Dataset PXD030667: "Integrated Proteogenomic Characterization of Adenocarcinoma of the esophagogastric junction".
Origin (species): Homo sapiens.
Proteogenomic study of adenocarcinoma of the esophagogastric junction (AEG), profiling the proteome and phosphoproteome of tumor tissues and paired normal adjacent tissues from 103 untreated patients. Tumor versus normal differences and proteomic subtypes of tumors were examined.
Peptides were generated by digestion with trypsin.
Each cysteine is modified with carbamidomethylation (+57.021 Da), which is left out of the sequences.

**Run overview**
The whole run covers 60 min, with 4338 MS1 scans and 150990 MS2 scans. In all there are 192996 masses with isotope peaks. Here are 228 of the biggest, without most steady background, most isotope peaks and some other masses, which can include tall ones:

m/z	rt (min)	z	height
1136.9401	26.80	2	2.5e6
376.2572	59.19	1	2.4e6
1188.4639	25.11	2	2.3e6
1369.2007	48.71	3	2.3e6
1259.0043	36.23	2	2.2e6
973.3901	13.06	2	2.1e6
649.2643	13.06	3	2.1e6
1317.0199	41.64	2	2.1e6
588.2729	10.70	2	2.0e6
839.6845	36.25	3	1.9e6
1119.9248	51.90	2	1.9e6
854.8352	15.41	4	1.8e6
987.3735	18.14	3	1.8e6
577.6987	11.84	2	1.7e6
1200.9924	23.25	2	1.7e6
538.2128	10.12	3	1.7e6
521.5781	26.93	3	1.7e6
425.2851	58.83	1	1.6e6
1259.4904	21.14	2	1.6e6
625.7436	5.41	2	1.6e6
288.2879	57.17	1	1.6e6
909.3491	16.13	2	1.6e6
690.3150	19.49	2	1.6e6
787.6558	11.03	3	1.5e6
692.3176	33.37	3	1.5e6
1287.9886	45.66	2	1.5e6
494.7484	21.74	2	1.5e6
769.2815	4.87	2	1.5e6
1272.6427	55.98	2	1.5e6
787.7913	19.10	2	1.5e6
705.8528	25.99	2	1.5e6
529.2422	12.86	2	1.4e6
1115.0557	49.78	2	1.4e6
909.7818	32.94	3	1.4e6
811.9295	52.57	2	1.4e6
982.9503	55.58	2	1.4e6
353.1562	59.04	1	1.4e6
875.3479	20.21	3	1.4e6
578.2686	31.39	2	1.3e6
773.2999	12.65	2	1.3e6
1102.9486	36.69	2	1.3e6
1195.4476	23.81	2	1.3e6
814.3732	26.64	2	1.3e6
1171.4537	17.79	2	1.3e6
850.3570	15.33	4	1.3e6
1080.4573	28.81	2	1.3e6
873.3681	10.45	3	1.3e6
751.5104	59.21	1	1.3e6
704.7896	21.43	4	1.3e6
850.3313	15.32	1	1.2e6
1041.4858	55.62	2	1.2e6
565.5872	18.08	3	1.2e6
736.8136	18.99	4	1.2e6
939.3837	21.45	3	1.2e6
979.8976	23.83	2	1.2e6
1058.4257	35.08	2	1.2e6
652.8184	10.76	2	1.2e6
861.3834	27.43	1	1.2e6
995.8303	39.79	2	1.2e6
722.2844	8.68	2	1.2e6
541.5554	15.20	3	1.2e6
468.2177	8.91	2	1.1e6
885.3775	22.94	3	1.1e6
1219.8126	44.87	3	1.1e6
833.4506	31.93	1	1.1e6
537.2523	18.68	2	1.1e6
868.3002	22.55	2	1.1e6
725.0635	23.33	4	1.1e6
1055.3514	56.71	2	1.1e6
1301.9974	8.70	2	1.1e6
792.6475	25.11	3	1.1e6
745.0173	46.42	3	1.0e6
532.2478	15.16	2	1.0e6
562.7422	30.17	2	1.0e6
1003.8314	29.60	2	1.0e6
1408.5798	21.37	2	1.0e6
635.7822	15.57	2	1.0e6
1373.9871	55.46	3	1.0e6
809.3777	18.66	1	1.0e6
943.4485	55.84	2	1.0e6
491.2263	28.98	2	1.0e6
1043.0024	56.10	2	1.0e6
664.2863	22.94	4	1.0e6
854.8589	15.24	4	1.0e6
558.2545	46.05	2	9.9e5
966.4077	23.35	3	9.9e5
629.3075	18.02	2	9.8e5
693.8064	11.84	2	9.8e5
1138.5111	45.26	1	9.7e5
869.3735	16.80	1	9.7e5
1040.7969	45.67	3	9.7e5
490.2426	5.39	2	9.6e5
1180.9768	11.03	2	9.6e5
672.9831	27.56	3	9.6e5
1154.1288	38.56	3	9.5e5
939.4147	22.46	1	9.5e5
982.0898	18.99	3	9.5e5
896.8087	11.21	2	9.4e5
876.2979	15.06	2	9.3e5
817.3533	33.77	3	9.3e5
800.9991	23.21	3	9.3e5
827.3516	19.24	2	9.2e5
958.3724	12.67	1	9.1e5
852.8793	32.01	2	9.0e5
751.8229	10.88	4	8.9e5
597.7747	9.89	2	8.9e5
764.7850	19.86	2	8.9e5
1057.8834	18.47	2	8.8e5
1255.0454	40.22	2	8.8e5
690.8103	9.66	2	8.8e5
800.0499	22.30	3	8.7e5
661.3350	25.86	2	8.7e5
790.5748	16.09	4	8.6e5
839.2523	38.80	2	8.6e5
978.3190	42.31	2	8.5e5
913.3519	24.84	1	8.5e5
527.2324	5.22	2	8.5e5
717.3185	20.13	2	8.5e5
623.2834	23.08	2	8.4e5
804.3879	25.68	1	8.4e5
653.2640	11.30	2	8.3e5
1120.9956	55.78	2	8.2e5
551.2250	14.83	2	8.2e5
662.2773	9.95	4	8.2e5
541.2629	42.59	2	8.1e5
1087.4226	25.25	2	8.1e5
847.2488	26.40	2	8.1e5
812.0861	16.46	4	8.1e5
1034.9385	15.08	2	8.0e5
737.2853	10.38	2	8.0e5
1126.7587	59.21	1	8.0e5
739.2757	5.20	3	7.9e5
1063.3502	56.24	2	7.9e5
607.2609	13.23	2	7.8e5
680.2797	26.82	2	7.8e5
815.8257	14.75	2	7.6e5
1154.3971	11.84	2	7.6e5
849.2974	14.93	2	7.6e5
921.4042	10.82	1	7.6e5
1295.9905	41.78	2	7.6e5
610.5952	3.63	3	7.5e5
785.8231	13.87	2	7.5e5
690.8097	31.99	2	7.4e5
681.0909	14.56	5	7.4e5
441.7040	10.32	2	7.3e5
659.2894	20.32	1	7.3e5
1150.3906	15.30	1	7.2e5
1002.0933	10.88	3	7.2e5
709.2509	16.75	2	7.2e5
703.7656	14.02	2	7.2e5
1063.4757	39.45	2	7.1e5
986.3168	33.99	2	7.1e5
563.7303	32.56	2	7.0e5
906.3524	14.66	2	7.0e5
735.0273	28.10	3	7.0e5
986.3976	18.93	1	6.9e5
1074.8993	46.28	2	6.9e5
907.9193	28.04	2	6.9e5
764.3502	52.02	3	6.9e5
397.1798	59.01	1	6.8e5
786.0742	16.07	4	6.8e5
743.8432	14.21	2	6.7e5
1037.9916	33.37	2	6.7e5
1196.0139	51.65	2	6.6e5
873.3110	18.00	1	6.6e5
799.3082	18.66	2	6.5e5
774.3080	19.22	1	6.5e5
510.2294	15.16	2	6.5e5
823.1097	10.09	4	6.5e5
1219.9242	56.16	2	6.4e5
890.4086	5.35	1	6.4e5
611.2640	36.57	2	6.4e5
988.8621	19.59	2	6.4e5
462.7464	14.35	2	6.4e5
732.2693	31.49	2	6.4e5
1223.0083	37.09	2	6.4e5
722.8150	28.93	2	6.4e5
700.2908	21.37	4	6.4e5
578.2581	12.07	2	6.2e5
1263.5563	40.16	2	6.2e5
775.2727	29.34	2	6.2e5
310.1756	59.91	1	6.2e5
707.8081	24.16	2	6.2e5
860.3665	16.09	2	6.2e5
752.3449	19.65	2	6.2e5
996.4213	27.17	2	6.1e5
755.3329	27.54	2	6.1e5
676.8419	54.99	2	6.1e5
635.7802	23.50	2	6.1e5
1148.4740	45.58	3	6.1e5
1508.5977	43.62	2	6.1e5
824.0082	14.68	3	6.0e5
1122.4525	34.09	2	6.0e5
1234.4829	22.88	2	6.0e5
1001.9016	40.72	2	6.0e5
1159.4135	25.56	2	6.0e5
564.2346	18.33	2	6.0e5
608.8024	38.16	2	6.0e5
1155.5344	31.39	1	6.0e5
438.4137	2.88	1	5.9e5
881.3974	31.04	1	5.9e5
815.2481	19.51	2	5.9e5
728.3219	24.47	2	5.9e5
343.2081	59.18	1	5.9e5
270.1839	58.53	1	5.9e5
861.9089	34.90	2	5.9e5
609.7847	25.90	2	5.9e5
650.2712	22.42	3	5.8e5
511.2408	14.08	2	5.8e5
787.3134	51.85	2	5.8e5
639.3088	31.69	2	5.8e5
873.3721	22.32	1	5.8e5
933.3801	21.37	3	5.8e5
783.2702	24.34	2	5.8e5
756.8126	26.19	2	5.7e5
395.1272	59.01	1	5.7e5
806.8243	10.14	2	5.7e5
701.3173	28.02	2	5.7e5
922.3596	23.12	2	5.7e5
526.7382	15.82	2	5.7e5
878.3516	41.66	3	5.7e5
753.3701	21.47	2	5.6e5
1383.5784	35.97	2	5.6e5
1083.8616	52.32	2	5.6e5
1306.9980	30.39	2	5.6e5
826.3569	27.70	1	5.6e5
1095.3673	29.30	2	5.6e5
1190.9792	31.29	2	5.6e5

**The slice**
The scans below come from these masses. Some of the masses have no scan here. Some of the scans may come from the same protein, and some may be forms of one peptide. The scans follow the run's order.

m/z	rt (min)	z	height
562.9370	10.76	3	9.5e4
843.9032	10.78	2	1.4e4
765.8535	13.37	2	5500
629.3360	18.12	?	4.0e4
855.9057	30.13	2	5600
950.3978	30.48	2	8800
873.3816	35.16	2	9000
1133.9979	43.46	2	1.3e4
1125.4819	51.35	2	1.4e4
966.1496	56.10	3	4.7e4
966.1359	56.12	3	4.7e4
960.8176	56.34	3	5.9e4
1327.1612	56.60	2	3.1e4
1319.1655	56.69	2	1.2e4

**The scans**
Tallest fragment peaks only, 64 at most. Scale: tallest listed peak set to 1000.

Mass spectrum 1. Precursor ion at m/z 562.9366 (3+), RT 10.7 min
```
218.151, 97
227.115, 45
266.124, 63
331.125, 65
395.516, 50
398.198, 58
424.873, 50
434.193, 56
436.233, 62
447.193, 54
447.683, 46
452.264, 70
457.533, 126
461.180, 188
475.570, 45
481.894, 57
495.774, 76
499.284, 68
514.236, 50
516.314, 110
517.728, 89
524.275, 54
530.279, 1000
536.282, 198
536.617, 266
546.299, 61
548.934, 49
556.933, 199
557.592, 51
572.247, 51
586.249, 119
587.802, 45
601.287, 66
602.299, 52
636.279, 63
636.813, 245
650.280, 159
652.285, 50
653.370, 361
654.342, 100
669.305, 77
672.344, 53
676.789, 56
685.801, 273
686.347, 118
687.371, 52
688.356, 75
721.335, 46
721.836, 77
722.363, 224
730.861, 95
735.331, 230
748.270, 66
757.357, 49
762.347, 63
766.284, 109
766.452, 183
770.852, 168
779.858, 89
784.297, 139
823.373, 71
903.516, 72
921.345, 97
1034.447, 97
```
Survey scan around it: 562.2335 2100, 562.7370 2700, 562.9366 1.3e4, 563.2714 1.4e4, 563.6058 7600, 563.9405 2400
Candidate sequences:
#1 RGS[Phospho]NTTSHLHQAVAK	90%
#2 RGSNT[Phospho]TSHLHQAVAK	5%
The fragments leave the site open.
Source protein: Cytochrome b-c1 complex subunit 2, mitochondrial (UQCRC2, P22695)
Fragment ions for the first candidate: 218.151 (y2) | 266.124 (internal HQ) | 436.233 (y12+++) | 452.264 (y8++) | 461.180 (b8++) | 495.774 (y9++) | 499.284 (y5-NH3) | 516.314 (y5) | 517.728 (b9++) | 530.279 (precursor-H3PO4+++) | 546.299 (y10++) | 556.933 (precursor-H2O+++) | 586.249 (b10++) | 601.287 (b11-H3PO4++) | 636.813 (b12-H3PO4++) | 650.280 (b11++) | 653.370 (y6) | 676.789 (b12-H2O++) | 685.801 (b12++) | 686.347 (b13-H3PO4++) | 688.356 (y13-H3PO4++) | 735.331 (b13++) | 762.347 (b14-NH3++) | 766.284 (b7-H2O) | 766.452 (y7) | 770.852 (b14++) | 784.297 (b7) | 823.373 (b8-H3PO4) | 903.516 (y8) | 921.345 (b8) | 1034.447 (b9)

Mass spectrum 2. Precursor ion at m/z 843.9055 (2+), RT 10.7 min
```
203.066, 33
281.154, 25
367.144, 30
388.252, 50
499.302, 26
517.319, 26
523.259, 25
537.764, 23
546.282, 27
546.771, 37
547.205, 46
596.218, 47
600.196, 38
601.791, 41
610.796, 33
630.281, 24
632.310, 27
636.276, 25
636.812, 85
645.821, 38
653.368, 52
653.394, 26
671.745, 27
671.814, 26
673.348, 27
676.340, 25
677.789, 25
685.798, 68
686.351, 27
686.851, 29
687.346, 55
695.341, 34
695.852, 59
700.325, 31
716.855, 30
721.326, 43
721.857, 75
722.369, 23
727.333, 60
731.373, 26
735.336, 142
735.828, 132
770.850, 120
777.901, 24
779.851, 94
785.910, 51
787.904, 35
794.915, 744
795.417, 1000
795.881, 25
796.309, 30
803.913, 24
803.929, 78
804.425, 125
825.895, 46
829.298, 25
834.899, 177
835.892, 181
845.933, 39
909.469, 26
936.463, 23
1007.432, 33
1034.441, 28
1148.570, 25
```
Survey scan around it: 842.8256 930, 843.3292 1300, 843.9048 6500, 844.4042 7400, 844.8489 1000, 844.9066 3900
Same neutral mass as scan 1, at another charge and at about the same time. Recurring here: scan 1's b9, b12++, b13++, b14++ and y6.
Candidate sequences:
#1 RGS[Phospho]NTTSHLHQAVAK	75%
#2 RGSNT[Phospho]TSHLHQAVAK	15%
#3 RGSNTTS[Phospho]HLHQAVAK	5%
The fragments leave the site open.
Source protein: Cytochrome b-c1 complex subunit 2, mitochondrial (UQCRC2, P22695)
Fragment ions for the first candidate: 388.252 (y4) | 596.218 (b5) | 636.812 (b12-H3PO4++) | 653.368 (y6) | 685.798 (b12++) | 686.351 (b13-H3PO4++) | 686.851 (b13-H3PO4++ M+1) | 716.855 (y14-H3PO4++) | 721.857 (b14-H3PO4++) | 735.336 (b13++) | 770.850 (b14++) | 794.915 (precursor-H3PO4++) | 795.417 (precursor-H3PO4++ M+1) | 834.899 (precursor-H2O++) | 936.463 (b9-H3PO4) | 1034.441 (b9)

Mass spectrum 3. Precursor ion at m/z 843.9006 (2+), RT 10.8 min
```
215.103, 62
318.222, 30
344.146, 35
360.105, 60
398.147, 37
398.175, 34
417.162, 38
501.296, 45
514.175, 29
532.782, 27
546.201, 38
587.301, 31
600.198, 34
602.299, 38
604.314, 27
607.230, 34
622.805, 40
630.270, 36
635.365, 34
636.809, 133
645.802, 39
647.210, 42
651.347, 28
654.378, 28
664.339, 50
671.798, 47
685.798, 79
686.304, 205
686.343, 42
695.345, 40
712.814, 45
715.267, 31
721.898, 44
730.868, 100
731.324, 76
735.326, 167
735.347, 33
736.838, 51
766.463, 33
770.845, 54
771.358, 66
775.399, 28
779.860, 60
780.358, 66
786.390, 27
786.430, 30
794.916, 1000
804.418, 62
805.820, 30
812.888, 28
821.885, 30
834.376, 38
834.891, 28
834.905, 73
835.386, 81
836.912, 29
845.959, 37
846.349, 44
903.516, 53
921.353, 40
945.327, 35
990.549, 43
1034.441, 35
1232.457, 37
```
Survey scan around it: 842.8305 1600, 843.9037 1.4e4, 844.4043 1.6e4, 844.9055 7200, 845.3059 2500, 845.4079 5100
The same neutral mass as scan 1, in a different charge state and at about the same time. Shared peaks include scan 1's b8, b9, b12++, b13++, b14++, y7 and y8.
Candidate sequences:
#1 RGS[Phospho]NTTSHLHQAVAK	50%
#2 RGSNT[Phospho]TSHLHQAVAK	25%
#3 RGSNTT[Phospho]SHLHQAVAK	20%
The fragments leave the site open.
Source protein: Cytochrome b-c1 complex subunit 2, mitochondrial (UQCRC2, P22695)
Fragment ions for the first candidate: 636.809 (b12-H3PO4++) | 685.798 (b12++) | 686.343 (b13-H3PO4++) | 735.326 (b13++) | 766.463 (y7) | 770.845 (b14++) | 794.916 (precursor-H3PO4++) | 834.905 (precursor-H2O++) | 835.386 (precursor-NH3++) | 903.516 (y8) | 921.353 (b8) | 990.549 (y9) | 1034.441 (b9)

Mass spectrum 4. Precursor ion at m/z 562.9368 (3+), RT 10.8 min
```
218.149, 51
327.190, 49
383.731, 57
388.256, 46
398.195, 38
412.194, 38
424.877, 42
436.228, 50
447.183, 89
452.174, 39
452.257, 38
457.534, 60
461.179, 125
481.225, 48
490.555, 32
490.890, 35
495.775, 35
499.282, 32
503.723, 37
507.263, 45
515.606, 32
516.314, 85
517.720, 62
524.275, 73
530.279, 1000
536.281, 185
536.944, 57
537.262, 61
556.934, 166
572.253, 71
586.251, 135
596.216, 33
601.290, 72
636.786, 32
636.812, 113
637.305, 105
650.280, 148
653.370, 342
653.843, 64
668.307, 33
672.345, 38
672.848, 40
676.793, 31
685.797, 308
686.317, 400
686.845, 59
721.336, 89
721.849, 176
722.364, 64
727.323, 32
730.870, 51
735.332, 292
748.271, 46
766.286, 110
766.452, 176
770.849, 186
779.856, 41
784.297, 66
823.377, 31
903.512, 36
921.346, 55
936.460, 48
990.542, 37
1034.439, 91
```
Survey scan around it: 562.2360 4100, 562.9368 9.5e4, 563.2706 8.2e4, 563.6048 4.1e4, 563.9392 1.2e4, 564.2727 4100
The same precursor as scan 1 and at about the same time. Recurring here: that scan's b14++, y2, y5, y6, y7, y8, y8++ and y9++.
Candidate sequences:
#1 RGS[Phospho]NTTSHLHQAVAK	95%
Source protein: Cytochrome b-c1 complex subunit 2, mitochondrial (UQCRC2, P22695)
Fragment ions: 218.149 (y2) | 327.190 (y6++) | 383.731 (y7++) | 388.256 (y4) | 412.194 (b8-H3PO4++) | 436.228 (internal HQAV) | 452.174 (b8-H2O++) | 452.257 (y8++) | 461.179 (b8++) | 495.775 (y9++) | 499.282 (y5-NH3) | 516.314 (y5) | 517.720 (b9++) | 530.279 (precursor-H3PO4+++) | 537.262 (b10-H3PO4++) | 556.934 (precursor-H2O+++) | 586.251 (b10++) | 596.216 (b5) | 601.290 (b11-H3PO4++) | 636.812 (b12-H3PO4++) | 650.280 (b11++) | 653.370 (y6) | 653.843 (y12++) | 676.793 (b12-H2O++) | 685.797 (b12++) | 686.317 (b7-H3PO4) | 735.332 (b13++) | 766.286 (b7-H2O) | 766.452 (y7) | 770.849 (b14++) | 784.297 (b7) | 823.377 (b8-H3PO4) | 903.512 (y8) | 921.346 (b8) | 936.460 (b9-H3PO4) | 990.542 (y9) | 1034.439 (b9)

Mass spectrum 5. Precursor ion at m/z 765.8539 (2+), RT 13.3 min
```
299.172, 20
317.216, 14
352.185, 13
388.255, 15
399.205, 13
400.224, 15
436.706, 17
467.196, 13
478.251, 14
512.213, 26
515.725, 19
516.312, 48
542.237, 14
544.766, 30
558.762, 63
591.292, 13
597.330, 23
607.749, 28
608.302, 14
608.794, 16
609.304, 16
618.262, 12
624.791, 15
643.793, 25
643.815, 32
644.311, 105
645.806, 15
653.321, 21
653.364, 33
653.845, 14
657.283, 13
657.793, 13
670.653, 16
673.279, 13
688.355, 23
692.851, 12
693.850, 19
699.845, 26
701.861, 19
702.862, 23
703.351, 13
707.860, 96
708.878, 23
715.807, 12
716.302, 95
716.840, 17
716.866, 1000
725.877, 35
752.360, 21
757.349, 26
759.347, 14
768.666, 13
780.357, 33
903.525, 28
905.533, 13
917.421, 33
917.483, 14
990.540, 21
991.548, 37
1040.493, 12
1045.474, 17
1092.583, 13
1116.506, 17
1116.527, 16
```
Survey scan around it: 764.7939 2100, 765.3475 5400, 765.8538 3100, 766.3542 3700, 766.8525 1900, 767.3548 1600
Compared with scan 1, this peptide measures about 156.09 Da lighter. Shared peaks include that scan's y5, y6 and y8. Shifted by that mass, divided by the ion's charge: that scan's b12++ to 607.749 (b11++ here), b13++ to 657.283 (b12++ here).
Candidate sequences:
#1 GS[Phospho]NTTSHLHQAVAK	85%
#2 GSNT[Phospho]TSHLHQAVAK	10%
The fragments leave the site open.
Source protein: Cytochrome b-c1 complex subunit 2, mitochondrial (UQCRC2, P22695)
Fragment ions for the first candidate: 299.172 (internal QAV) | 317.216 (y3) | 388.255 (y4) | 516.312 (y5) | 558.762 (b11-H3PO4++) | 607.749 (b11++) | 608.302 (b12-H3PO4++) | 643.815 (b13-H3PO4++) | 653.364 (y6) | 653.845 (y12++) | 657.283 (b12++) | 688.355 (y13-H3PO4++) | 716.866 (precursor-H3PO4++) | 757.349 (precursor-NH3++) | 780.357 (b8-H3PO4) | 903.525 (y8) | 917.421 (b9-H3PO4) | 990.540 (y9) | 1045.474 (b10-H3PO4) | 1116.527 (b11-H3PO4)

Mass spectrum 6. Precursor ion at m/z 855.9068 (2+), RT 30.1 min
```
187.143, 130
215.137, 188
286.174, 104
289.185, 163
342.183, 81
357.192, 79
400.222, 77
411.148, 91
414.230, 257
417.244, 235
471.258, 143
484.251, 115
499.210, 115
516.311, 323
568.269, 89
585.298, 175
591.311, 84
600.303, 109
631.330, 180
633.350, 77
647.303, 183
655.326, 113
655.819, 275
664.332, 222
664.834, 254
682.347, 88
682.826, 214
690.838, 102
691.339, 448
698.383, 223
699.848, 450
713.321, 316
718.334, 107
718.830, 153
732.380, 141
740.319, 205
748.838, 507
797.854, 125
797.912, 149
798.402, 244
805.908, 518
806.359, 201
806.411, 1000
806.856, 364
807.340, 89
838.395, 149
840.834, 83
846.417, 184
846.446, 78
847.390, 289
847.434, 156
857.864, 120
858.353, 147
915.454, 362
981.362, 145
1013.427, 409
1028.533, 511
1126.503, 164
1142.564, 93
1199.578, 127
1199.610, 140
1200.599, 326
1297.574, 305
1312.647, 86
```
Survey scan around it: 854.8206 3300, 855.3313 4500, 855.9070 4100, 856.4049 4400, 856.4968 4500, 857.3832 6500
Candidate sequences:
#1 TIAQGNLS[Phospho]NTDVQAAK	95%
Source protein: Cytochrome b-c1 complex subunit 2, mitochondrial (UQCRC2, P22695)
Fragment ions: 187.143 (a2) | 215.137 (b2) | 286.174 (b3) | 289.185 (y3) | 400.222 (y4-NH3) | 414.230 (b4) | 417.244 (y4) | 471.258 (b5) | 516.311 (y5) | 568.269 (b6-NH3) | 585.298 (b6) | 600.303 (y12-H3PO4++) | 631.330 (y6) | 664.332 (y13-H3PO4++) | 664.834 (y13-H3PO4++ M+1) | 698.383 (b7) | 699.848 (y14-H3PO4++) | 713.321 (y13++) | 732.380 (y7) | 740.319 (y14-NH3++) | 748.838 (y14++) | 846.446 (y8) | 847.390 (precursor-NH3++) | 915.454 (y9-H3PO4) | 1013.427 (y9) | 1028.533 (y10-H3PO4) | 1126.503 (y10) | 1142.564 (y11-H3PO4) | 1199.610 (y12-H3PO4) | 1297.574 (y12)

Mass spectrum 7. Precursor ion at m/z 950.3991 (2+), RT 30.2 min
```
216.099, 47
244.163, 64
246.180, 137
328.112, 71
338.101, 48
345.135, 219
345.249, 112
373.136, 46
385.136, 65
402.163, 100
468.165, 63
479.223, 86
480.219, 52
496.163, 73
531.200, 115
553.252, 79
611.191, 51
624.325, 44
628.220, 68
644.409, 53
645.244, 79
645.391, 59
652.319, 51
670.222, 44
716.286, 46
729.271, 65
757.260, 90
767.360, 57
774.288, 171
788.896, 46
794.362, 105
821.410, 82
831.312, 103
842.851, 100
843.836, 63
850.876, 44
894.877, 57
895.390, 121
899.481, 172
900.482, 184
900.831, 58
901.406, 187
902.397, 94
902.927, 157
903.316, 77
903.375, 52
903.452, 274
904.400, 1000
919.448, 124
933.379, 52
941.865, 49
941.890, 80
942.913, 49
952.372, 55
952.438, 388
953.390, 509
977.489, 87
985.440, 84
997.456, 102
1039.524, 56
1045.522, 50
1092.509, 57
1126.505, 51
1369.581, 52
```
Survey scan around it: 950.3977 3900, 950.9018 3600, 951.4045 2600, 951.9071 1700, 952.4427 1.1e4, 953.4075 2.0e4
Candidate sequences:
#1 SQEGENEEGS[Phospho]EGELVVK	99%
Source protein: Phosphatidylinositol 3,4,5-trisphosphate 5-phosphatase 1 (INPP5D, Q92835)
Fragment ions: 216.099 (b2) | 246.180 (y2) | 328.112 (b3-NH3) | 345.135 (b3) | 345.249 (y3) | 373.136 (internal ENE) | 385.136 (b4-NH3) | 402.163 (b4) | 531.200 (b5) | 628.220 (b6-NH3) | 644.409 (y6) | 645.244 (b6) | 757.260 (b7-NH3) | 774.288 (b7) | 842.851 (y15++) | 899.481 (y9-H3PO4) | 900.482 (y9-H3PO4 M+1) | 901.406 (precursor-H3PO4++) | 903.316 (b8) | 941.890 (precursor-NH3++) | 997.456 (y9) | 1126.505 (y10) | 1369.581 (y12)

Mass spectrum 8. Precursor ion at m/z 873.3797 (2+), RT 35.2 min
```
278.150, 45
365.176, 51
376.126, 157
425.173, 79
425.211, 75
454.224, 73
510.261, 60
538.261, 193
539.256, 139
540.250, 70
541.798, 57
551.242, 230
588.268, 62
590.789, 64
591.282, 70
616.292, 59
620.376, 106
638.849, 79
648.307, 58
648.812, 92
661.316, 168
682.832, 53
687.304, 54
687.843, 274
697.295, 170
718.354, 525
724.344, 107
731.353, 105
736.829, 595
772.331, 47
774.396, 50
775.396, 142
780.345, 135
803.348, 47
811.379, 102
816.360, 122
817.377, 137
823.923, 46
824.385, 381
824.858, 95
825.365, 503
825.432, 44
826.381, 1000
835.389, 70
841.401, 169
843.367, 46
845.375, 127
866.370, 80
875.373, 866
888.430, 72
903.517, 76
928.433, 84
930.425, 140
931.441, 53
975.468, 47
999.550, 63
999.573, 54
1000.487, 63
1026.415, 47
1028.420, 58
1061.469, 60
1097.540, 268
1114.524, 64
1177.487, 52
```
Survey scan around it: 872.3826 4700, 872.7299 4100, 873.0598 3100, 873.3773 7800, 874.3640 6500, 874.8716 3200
Candidate sequences:
#1 GESPPT[Phospho]PPGQPPIS[Phospho]PK	90%
Source protein: Phosphatidylinositol 3,4,5-trisphosphate 5-phosphatase 1 (INPP5D, Q92835)
Fragment ions: 376.126 (internal PPT[Phospho]) | 551.242 (b6-H3PO4) | 590.789 (y11-H3PO4++) | 620.376 (y6-H3PO4) | 648.307 (b7-H3PO4) | 687.843 (y13-H3PO4++) | 718.354 (y6) | 731.353 (y14-H3PO4++) | 736.829 (y13++) | 780.345 (y14++) | 824.385 (precursor-H3PO4++) | 930.425 (b10-H3PO4) | 999.573 (y10-H3PO4) | 1000.487 (y9) | 1028.420 (b10) | 1097.540 (y10)

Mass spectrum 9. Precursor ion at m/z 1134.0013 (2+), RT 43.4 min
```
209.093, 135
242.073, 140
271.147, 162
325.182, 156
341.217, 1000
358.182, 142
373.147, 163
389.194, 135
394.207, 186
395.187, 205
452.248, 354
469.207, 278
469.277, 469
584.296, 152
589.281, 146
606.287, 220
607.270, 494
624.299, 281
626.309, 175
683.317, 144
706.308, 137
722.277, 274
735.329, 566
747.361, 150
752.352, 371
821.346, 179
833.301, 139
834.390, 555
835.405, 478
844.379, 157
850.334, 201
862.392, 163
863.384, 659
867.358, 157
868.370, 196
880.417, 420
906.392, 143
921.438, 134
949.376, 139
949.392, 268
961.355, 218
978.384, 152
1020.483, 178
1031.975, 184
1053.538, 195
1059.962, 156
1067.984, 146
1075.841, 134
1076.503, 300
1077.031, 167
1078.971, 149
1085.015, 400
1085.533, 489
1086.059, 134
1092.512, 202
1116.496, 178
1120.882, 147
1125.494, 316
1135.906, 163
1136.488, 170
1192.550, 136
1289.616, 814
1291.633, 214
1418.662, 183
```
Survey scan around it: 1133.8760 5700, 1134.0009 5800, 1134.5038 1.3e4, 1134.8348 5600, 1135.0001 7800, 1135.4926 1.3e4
Candidate sequences:
#1 QTLS[Phospho]PDQQPTAWSYDQPPK	95%
Source protein: Phosphatidylinositol 3,4,5-trisphosphate 5-phosphatase 1 (INPP5D, Q92835)
Fragment ions: 325.182 (b3-H2O) | 341.217 (y3) | 452.248 (y4-NH3) | 469.277 (y4) | 584.296 (y5) | 624.299 (b6-H3PO4) | 722.277 (b6) | 747.361 (y6) | 752.352 (b7-H3PO4) | 833.301 (b7-NH3) | 834.390 (y7) | 850.334 (b7) | 880.417 (b8-H3PO4) | 961.355 (b8-NH3) | 978.384 (b8) | 1020.483 (y8) | 1085.015 (precursor-H3PO4++) | 1125.494 (precursor-NH3++) | 1192.550 (y10) | 1289.616 (y11)

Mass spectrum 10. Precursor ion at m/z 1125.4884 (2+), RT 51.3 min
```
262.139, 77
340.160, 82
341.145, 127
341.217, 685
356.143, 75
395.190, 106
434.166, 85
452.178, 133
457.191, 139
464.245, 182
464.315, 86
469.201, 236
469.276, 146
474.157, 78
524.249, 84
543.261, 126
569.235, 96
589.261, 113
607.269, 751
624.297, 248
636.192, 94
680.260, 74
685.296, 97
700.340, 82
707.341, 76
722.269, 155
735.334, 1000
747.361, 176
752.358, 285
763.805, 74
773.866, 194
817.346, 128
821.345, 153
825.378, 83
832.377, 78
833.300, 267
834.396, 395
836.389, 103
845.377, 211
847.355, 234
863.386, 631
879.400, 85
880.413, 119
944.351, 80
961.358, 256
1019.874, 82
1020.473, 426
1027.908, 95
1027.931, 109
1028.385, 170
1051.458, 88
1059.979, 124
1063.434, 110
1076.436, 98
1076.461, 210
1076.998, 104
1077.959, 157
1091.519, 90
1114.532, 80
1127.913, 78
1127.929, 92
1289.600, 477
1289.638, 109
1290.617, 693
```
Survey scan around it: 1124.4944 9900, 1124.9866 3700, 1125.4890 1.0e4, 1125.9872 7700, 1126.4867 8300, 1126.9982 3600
Relative to scan 9, this peptide measures about 17.03 Da lighter. Shared peaks include scan 9's y3, y4, y6, y7, y8 and y11. Shifted by that mass: scan 9's b7 to 833.300, b8 to 961.358.
Candidate sequences:
#1 [Gln->pyro-Glu]-QTLS[Phospho]PDQQPTAWSYDQPPK	95%
Source protein: Phosphatidylinositol 3,4,5-trisphosphate 5-phosphatase 1 (INPP5D, Q92835)
Fragment ions: 341.145 (internal PDQ) | 341.217 (y3) | 395.190 (b4-H3PO4) | 469.201 (internal PDQQ) | 469.276 (y4) | 607.269 (b6-H3PO4) | 700.340 (y12-H2O++) | 735.334 (b7-H3PO4) | 747.361 (y6) | 833.300 (b7) | 834.396 (y7) | 863.386 (b8-H3PO4) | 879.400 (y15++) | 961.358 (b8) | 1020.473 (y8) | 1091.519 (y9) | 1289.600 (y11)

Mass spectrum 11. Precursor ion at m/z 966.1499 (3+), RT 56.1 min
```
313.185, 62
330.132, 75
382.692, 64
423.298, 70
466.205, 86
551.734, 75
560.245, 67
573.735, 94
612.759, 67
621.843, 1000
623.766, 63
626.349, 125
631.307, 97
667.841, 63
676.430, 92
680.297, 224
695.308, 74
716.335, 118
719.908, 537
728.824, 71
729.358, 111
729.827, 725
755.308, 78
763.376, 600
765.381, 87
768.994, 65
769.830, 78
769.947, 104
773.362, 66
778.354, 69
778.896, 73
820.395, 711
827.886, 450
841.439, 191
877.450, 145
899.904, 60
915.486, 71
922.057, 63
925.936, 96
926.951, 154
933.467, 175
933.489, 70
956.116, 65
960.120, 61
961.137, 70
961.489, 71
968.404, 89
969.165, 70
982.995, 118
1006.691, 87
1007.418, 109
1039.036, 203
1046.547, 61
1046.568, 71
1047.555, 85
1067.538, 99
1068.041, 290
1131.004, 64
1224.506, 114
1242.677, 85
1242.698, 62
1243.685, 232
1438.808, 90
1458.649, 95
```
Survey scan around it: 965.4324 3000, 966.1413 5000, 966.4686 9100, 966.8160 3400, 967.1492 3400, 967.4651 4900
Candidate sequences:
#1 DSDKPET[Phospho]PPVVNVPVPVLIGPISGM[Oxidation]SR	60%
#2 DS[Phospho]DKPETPPVVNVPVPVLIGPISGM[Oxidation]SR	25%
The fragments leave the site open.
Source protein: Protein MON2 homolog (MON2, Q7Z3U7)
Fragment ions for the first candidate: 313.185 (internal VVN) | 423.298 (internal PVLI) | 466.205 (y4) | 573.735 (b10++) | 621.843 (y12++) | 631.307 (b12-H3PO4++) | 680.297 (b12++) | 719.908 (y14++) | 729.358 (b14-H3PO4++) | 729.827 (b13++) | 755.308 (b7-H3PO4) | 763.376 (y7) | 769.830 (b14-NH3++) | 778.354 (b14++) | 778.896 (b15-H3PO4++) | 820.395 (y8) | 827.886 (b15++) | 915.486 (y9-H2O) | 925.936 (b17++) | 933.489 (y9) | 1039.036 (b19++) | 1046.568 (y10) | 1067.538 (b20++) | 1242.677 (y12) | 1438.808 (y14) | 1458.649 (b13)

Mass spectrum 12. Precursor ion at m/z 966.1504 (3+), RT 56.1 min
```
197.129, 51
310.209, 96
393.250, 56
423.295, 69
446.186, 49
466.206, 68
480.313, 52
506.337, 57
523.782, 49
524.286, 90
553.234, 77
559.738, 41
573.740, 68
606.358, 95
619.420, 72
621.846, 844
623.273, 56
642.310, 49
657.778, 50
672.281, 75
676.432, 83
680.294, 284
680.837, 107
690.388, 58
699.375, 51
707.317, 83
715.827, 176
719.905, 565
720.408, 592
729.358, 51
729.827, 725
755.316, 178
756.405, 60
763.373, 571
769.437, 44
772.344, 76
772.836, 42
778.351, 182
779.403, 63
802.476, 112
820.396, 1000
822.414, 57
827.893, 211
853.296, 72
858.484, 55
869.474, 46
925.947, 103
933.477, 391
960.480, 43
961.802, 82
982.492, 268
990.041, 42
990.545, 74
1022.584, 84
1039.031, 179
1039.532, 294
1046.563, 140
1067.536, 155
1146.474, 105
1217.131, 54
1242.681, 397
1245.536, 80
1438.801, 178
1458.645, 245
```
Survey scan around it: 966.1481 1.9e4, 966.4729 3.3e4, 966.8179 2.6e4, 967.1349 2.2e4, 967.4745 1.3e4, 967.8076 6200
Candidate sequences:
#1 DSDKPET[Phospho]PPVVNVPVPVLIGPISGM[Oxidation]SR	98%
Source protein: Protein MON2 homolog (MON2, Q7Z3U7)
Fragment ions: 197.129 (internal PV) | 310.209 (internal PVL) | 393.250 (internal PPVV) | 423.295 (internal PVLI) | 446.186 (b4) | 466.206 (y4) | 480.313 (internal PVLIG) | 523.782 (y10++) | 553.234 (y5) | 573.740 (b10++) | 606.358 (internal PPVVNV) | 619.420 (internal PVPVLI) | 621.846 (y12++) | 623.273 (b11++) | 672.281 (b6) | 680.294 (b12++) | 680.837 (b13-H3PO4++) | 699.375 (y7-CH4SO) | 719.905 (y14++) | 720.408 (y14++ M+1) | 729.358 (b14-H3PO4++) | 729.827 (b13++) | 755.316 (b7-H3PO4) | 763.373 (y7) | 769.437 (y15++) | 778.351 (b14++) | 820.396 (y8) | 827.893 (b15++) | 853.296 (b7) | 925.947 (b17++) | 933.477 (y9) | 960.480 (precursor-NH3+++) | 982.492 (b18++) | 990.041 (b19-H3PO4++) | 990.545 (b19-H3PO4++ M+1) | 1022.584 (y20++) | 1039.031 (b19++) | 1039.532 (b19++ M+1) | 1046.563 (y10) | 1067.536 (b20++) | 1146.474 (b10) | 1217.131 (y23-H2O++) | 1242.681 (y12) | 1245.536 (b11) | 1438.801 (y14) | 1458.645 (b13)

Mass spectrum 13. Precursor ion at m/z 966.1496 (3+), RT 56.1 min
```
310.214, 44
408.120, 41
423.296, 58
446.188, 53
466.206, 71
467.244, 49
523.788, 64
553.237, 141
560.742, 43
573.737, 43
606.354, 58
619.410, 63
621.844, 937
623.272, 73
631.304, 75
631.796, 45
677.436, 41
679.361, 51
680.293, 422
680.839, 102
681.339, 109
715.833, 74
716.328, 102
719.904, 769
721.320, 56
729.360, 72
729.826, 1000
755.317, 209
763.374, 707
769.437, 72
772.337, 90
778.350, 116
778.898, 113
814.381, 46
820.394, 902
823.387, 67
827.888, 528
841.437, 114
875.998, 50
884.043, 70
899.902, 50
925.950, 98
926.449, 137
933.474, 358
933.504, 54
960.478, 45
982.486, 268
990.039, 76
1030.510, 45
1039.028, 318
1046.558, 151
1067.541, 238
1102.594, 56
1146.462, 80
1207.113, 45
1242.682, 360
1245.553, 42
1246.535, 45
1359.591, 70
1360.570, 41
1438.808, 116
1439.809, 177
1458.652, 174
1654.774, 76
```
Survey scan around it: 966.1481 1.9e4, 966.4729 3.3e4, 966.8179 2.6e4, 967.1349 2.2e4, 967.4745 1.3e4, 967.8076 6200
The same precursor as scan 12 and at about the same time. Shared peaks include that scan's y9, y10, y10++, y12, y12++, y14, y14++ and y15++.
Candidate sequences:
#1 DSDKPET[Phospho]PPVVNVPVPVLIGPISGM[Oxidation]SR	95%
Source protein: Protein MON2 homolog (MON2, Q7Z3U7)
Fragment ions: 310.214 (internal PVL) | 423.296 (internal PVLI) | 446.188 (b4) | 466.206 (y4) | 467.244 (y9++) | 523.788 (y10++) | 553.237 (y5) | 573.737 (b10++) | 606.354 (internal PPVVNV) | 621.844 (y12++) | 623.272 (b11++) | 631.304 (b12-H3PO4++) | 680.293 (b12++) | 680.839 (b13-H3PO4++) | 681.339 (b13-H3PO4++ M+1) | 719.904 (y14++) | 721.320 (b13-NH3++) | 729.360 (b14-H3PO4++) | 729.826 (b13++) | 755.317 (b7-H3PO4) | 763.374 (y7) | 769.437 (y15++) | 778.350 (b14++) | 778.898 (b15-H3PO4++) | 820.394 (y8) | 827.888 (b15++) | 875.998 (y17++) | 925.950 (b17++) | 926.449 (b17++ M+1) | 933.474 (y9) | 933.504 (precursor-H3PO4+++) | 960.478 (precursor-NH3+++) | 982.486 (b18++) | 990.039 (b19-H3PO4++) | 1030.510 (b19-NH3++) | 1039.028 (b19++) | 1046.558 (y10) | 1067.541 (b20++) | 1146.462 (b10) | 1207.113 (b23-H2O++) | 1242.682 (y12) | 1245.553 (b11) | 1359.591 (b12) | 1438.808 (y14) | 1439.809 (y14 M+1) | 1458.652 (b13) | 1654.774 (b15)

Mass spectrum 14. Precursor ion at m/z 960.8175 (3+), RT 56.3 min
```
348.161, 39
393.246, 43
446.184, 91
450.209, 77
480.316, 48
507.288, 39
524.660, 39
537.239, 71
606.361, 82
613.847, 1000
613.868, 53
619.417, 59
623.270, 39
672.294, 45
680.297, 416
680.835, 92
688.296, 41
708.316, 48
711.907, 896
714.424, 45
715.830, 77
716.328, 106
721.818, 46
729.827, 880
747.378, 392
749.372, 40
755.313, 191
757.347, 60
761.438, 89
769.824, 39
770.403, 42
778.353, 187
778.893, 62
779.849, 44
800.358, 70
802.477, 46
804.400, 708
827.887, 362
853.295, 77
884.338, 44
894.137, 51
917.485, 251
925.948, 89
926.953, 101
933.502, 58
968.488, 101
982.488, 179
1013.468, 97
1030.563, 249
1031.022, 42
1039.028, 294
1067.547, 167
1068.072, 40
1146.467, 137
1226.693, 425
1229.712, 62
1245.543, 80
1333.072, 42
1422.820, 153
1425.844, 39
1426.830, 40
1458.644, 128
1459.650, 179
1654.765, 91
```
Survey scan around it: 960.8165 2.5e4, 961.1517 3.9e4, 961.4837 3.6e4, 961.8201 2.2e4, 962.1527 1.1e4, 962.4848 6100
Against scan 13, this peptide measures about 16.00 Da lighter. The peaks in common include scan 13's b13++, b14++, b15, b15++, b17++, b18++, b19++ and b20++. Moved by the same mass: scan 13's y4 to 450.209, y5 to 537.239, y7 to 747.378, y8 to 804.400, y9 to 917.485.
Candidate sequences:
#1 DSDKPET[Phospho]PPVVNVPVPVLIGPISGMSR	95%
Source protein: Protein MON2 homolog (MON2, Q7Z3U7)
Fragment ions: 393.246 (internal PPVV) | 446.184 (b4) | 450.209 (y4) | 480.316 (internal PVLIG) | 507.288 (internal PPVVN) | 537.239 (y5) | 606.361 (internal PPVVNV) | 613.847 (y12++) | 619.417 (internal PVPVLI) | 623.270 (b11++) | 680.297 (b12++) | 680.835 (b13-H3PO4++) | 711.907 (y14++) | 729.827 (b13++) | 747.378 (y7) | 755.313 (b7-H3PO4) | 761.438 (y15++) | 778.353 (b14++) | 778.893 (b15-H3PO4++) | 804.400 (y8) | 827.887 (b15++) | 853.295 (b7) | 917.485 (y9) | 925.948 (b17++) | 933.502 (b18-H3PO4++) | 982.488 (b18++) | 1030.563 (y10) | 1039.028 (b19++) | 1067.547 (b20++) | 1146.467 (b10) | 1226.693 (y12) | 1245.543 (b11) | 1422.820 (y14) | 1458.644 (b13) | 1459.650 (b13 M+1) | 1654.765 (b15)

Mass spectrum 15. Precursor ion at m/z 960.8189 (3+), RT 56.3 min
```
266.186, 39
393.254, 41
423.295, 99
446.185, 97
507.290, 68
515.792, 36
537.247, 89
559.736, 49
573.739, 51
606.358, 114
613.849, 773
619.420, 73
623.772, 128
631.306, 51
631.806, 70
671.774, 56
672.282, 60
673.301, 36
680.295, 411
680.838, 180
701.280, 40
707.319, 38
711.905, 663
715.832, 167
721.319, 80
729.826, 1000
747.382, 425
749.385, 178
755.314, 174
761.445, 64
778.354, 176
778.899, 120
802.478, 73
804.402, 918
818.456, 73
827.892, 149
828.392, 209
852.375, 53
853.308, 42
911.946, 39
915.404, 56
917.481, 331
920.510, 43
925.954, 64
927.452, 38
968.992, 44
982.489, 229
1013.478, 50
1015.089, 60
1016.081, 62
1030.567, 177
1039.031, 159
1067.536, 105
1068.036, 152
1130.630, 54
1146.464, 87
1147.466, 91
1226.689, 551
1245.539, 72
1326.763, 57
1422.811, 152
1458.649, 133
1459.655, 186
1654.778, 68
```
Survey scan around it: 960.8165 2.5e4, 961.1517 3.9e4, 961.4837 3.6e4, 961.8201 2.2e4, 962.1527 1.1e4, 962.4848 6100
Same precursor as scan 14 and at about the same time. The peaks in common include that scan's y8, y9, y10, y12, y12++, y14, y14++ and y15++.
Candidate sequences:
#1 DSDKPET[Phospho]PPVVNVPVPVLIGPISGMSR	99%
Source protein: Protein MON2 homolog (MON2, Q7Z3U7)
Fragment ions: 423.295 (internal PVLI) | 446.185 (b4) | 507.290 (internal PPVVN) | 515.792 (y10++) | 537.247 (y5) | 573.739 (b10++) | 606.358 (internal PPVVNV) | 613.849 (y12++) | 619.420 (internal PVPVLI) | 631.306 (b12-H3PO4++) | 631.806 (b12-H3PO4++ M+1) | 671.774 (b12-NH3++) | 672.282 (b6) | 680.295 (b12++) | 680.838 (b13-H3PO4++) | 711.905 (y14++) | 721.319 (b13-NH3++) | 729.826 (b13++) | 747.382 (y7) | 755.314 (b7-H3PO4) | 761.445 (y15++) | 778.354 (b14++) | 778.899 (b15-H3PO4++) | 804.402 (y8) | 818.456 (y16++) | 827.892 (b15++) | 828.392 (b15++ M+1) | 852.375 (b8-H3PO4) | 853.308 (b7) | 917.481 (y9) | 925.954 (b17++) | 982.489 (b18++) | 1030.567 (y10) | 1039.031 (b19++) | 1067.536 (b20++) | 1068.036 (b20++ M+1) | 1146.464 (b10) | 1147.466 (b10 M+1) | 1226.689 (y12) | 1245.539 (b11) | 1422.811 (y14) | 1458.649 (b13) | 1459.655 (b13 M+1) | 1654.778 (b15)

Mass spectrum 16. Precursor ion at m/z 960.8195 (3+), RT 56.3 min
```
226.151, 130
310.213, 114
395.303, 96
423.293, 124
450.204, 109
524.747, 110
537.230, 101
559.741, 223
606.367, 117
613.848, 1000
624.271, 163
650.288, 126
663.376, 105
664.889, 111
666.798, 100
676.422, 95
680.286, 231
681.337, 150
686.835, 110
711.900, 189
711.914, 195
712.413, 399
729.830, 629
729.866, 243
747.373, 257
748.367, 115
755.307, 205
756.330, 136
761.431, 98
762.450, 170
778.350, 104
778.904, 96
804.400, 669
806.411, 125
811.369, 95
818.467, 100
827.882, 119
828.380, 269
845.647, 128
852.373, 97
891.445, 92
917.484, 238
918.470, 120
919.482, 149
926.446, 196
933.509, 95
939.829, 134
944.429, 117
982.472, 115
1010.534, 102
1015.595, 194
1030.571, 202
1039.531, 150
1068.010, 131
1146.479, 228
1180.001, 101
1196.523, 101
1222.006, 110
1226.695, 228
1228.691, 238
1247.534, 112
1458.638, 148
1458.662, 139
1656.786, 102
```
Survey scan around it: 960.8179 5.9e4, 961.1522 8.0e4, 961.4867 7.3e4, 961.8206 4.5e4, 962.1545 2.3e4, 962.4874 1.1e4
The same precursor as scan 15 and at about the same time. Shared peaks include that scan's y8, y9, y10, y12, y12++, y14++, y15++ and y16++.
Candidate sequences:
#1 DSDKPET[Phospho]PPVVNVPVPVLIGPISGMSR	70%
#2 DS[Phospho]DKPETPPVVNVPVPVLIGPISGMSR	30%
The fragments leave the site open.
Source protein: Protein MON2 homolog (MON2, Q7Z3U7)
Fragment ions for the first candidate: 310.213 (internal PVL) | 423.293 (internal PVLI) | 450.204 (y4) | 524.747 (b10-H3PO4++) | 613.848 (y12++) | 663.376 (y13++) | 680.286 (b12++) | 711.914 (y14++) | 729.830 (b13++) | 747.373 (y7) | 755.307 (b7-H3PO4) | 761.431 (y15++) | 778.350 (b14++) | 778.904 (b15-H3PO4++) | 804.400 (y8) | 818.467 (y16++) | 827.882 (b15++) | 852.373 (b8-H3PO4) | 917.484 (y9) | 933.509 (b18-H3PO4++) | 1030.571 (y10) | 1146.479 (b10) | 1226.695 (y12) | 1458.662 (b13)

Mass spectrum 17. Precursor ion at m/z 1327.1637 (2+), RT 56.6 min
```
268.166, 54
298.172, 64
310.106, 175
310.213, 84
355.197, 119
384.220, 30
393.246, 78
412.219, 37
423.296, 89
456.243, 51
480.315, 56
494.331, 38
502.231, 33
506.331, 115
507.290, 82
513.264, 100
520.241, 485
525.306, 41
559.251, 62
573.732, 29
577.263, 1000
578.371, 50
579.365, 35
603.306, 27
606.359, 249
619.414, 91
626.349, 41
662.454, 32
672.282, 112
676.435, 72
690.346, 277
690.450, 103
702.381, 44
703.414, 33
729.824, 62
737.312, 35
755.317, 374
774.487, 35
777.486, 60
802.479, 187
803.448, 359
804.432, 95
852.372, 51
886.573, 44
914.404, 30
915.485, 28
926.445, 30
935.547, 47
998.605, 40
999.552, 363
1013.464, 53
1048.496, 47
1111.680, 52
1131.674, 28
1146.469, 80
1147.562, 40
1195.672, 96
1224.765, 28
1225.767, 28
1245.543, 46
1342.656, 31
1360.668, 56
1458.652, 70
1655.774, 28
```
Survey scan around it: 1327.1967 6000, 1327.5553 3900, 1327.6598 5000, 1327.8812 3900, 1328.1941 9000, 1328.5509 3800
Compared with scan 13, this peptide measures about 243.11 Da lighter. Recurring here: scan 13's b10, b11, b13 and b13++. Shifted by that mass: scan 13's y9 to 690.346 (y7 here), y12 to 999.552 (y10 here), y14 to 1195.672 (y12 here).
Candidate sequences:
#1 DSDKPET[Phospho]PPVVNVPVPVLIGPISGM[Oxidation]	98%
Source protein: Protein MON2 homolog (MON2, Q7Z3U7)
Fragment ions: 268.166 (internal IGP) | 310.106 (y3) | 310.213 (internal PVL) | 355.197 (internal KPE) | 393.246 (internal PPVV) | 423.296 (internal PVLI) | 456.243 (y5-CH4SO) | 480.315 (internal PVLIG) | 502.231 (y5-H2O) | 506.331 (internal PVPVL) | 507.290 (internal PPVVN) | 513.264 (y6-CH4SO) | 520.241 (y5) | 559.251 (y6-H2O) | 577.263 (y6) | 606.359 (internal PPVVNV) | 619.414 (internal PVPVLI) | 626.349 (y7-CH4SO) | 672.282 (b6) | 690.346 (y7) | 729.824 (b13++) | 755.317 (b7-H3PO4) | 852.372 (b8-H3PO4) | 999.552 (y10) | 1048.496 (b10-H3PO4) | 1131.674 (y12-CH4SO) | 1146.469 (b10) | 1147.562 (b11-H3PO4) | 1195.672 (y12) | 1245.543 (b11) | 1360.668 (b13-H3PO4) | 1458.652 (b13)

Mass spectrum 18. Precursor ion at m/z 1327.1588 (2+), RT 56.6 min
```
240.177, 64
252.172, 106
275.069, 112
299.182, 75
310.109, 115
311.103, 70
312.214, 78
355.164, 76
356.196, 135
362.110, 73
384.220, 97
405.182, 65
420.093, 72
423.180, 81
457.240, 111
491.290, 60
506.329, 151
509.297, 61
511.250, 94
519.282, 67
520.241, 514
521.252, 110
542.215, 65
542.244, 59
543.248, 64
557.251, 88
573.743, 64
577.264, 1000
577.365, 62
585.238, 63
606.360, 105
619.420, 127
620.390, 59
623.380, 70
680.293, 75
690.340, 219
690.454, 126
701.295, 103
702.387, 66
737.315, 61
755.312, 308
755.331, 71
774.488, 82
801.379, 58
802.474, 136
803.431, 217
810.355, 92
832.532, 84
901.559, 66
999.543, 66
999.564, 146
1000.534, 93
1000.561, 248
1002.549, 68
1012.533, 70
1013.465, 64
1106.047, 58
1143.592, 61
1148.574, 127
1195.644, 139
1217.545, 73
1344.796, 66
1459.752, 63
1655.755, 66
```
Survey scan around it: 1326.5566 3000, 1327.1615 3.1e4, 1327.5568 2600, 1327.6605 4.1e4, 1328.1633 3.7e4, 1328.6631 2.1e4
Same precursor as scan 17 and at about the same time. Recurring here: that scan's y3, y5, y6, y7 and y10.
Candidate sequences:
#1 DSDKPET[Phospho]PPVVNVPVPVLIGPISGM[Oxidation]	85%
#2 something unlisted	15%
Source protein: Protein MON2 homolog (MON2, Q7Z3U7)
Fragment ions: 310.109 (y3) | 405.182 (y4-H2O) | 506.329 (internal PVPVL) | 520.241 (y5) | 543.248 (b5) | 577.264 (y6) | 606.360 (internal PPVVNV) | 619.420 (internal PVPVLI) | 680.293 (b12++) | 690.340 (y7) | 755.312 (b7-H3PO4) | 803.431 (y8) | 999.564 (y10) | 1195.644 (b24-H3PO4++)

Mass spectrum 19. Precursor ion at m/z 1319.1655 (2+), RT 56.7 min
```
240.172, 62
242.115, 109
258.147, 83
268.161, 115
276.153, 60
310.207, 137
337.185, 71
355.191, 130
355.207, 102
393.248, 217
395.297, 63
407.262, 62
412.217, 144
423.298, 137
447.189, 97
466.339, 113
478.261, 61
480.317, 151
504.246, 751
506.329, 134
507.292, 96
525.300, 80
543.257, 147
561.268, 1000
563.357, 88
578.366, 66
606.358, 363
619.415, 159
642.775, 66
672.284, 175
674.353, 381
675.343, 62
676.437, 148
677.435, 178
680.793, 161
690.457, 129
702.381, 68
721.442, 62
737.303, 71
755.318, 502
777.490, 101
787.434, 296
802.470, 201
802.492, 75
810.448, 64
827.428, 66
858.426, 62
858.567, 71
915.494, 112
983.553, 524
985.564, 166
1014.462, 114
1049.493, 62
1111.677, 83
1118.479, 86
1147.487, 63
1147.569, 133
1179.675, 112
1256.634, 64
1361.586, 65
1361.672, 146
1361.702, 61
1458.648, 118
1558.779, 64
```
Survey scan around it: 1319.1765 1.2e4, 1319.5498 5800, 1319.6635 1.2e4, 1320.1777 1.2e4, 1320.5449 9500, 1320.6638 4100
Compared with scan 18, this peptide measures about 15.99 Da lighter. Shifted by that mass: that scan's y5 to 504.246, y6 to 561.268, y7 to 674.353, y8 to 787.434.
Candidate sequences:
#1 DSDKPET[Phospho]PPVVNVPVPVLIGPISGM	90%
Source protein: Protein MON2 homolog (MON2, Q7Z3U7)
Fragment ions: 393.248 (internal PPVV) | 423.298 (internal PVLI) | 480.317 (internal PVLIG) | 504.246 (y5) | 506.329 (internal PVPVL) | 507.292 (internal PPVVN) | 543.257 (y6-H2O) | 561.268 (y6) | 606.358 (internal PPVVNV) | 619.415 (internal PVPVLI) | 672.284 (b6) | 674.353 (y7) | 755.318 (b7-H3PO4) | 787.434 (y8) | 827.428 (b16-H3PO4++) | 983.553 (y10) | 1147.569 (b11-H3PO4) | 1179.675 (y12) | 1458.648 (b13)

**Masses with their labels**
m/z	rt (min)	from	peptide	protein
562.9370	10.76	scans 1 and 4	RGS[Phospho]NTTSHLHQAVAK	UQCRC2
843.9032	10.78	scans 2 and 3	RGS[Phospho]NTTSHLHQAVAK (site uncertain)	UQCRC2
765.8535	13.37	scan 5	GS[Phospho]NTTSHLHQAVAK (site uncertain)	UQCRC2
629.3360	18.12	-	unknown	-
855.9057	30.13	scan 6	TIAQGNLS[Phospho]NTDVQAAK	UQCRC2
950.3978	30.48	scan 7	SQEGENEEGS[Phospho]EGELVVK	INPP5D
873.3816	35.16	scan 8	GESPPT[Phospho]PPGQPPIS[Phospho]PK	INPP5D
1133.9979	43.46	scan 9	QTLS[Phospho]PDQQPTAWSYDQPPK	INPP5D
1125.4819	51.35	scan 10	[Gln->pyro-Glu]-QTLS[Phospho]PDQQPTAWSYDQPPK	INPP5D
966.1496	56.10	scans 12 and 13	DSDKPET[Phospho]PPVVNVPVPVLIGPISGM[Oxidation]SR	MON2
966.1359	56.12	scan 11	DSDKPET[Phospho]PPVVNVPVPVLIGPISGM[Oxidation]SR (site uncertain)	MON2
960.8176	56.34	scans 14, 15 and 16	DSDKPET[Phospho]PPVVNVPVPVLIGPISGMSR	MON2
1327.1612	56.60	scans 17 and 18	DSDKPET[Phospho]PPVVNVPVPVLIGPISGM[Oxidation]	MON2
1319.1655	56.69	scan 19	DSDKPET[Phospho]PPVVNVPVPVLIGPISGM	MON2

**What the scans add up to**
- Scans 1, 2, 3, 4, 5 and 6: 3 peptides of Cytochrome b-c1 complex subunit 2, mitochondrial (UQCRC2, P22695). These scans cover residues 301-315 and 360-375 of its 453 residues.
- Scans 7, 8, 9 and 10: 3 peptides of Phosphatidylinositol 3,4,5-trisphosphate 5-phosphatase 1 (INPP5D, Q92835). These scans cover residues 763-779, 931-949 and 958-973 of its 1189 residues.
- Scans 11, 12, 13, 14, 15, 16, 17, 18 and 19: 2 peptides of Protein MON2 homolog (MON2, Q7Z3U7). These scans cover residues 1181-1207 of its 1717 residues.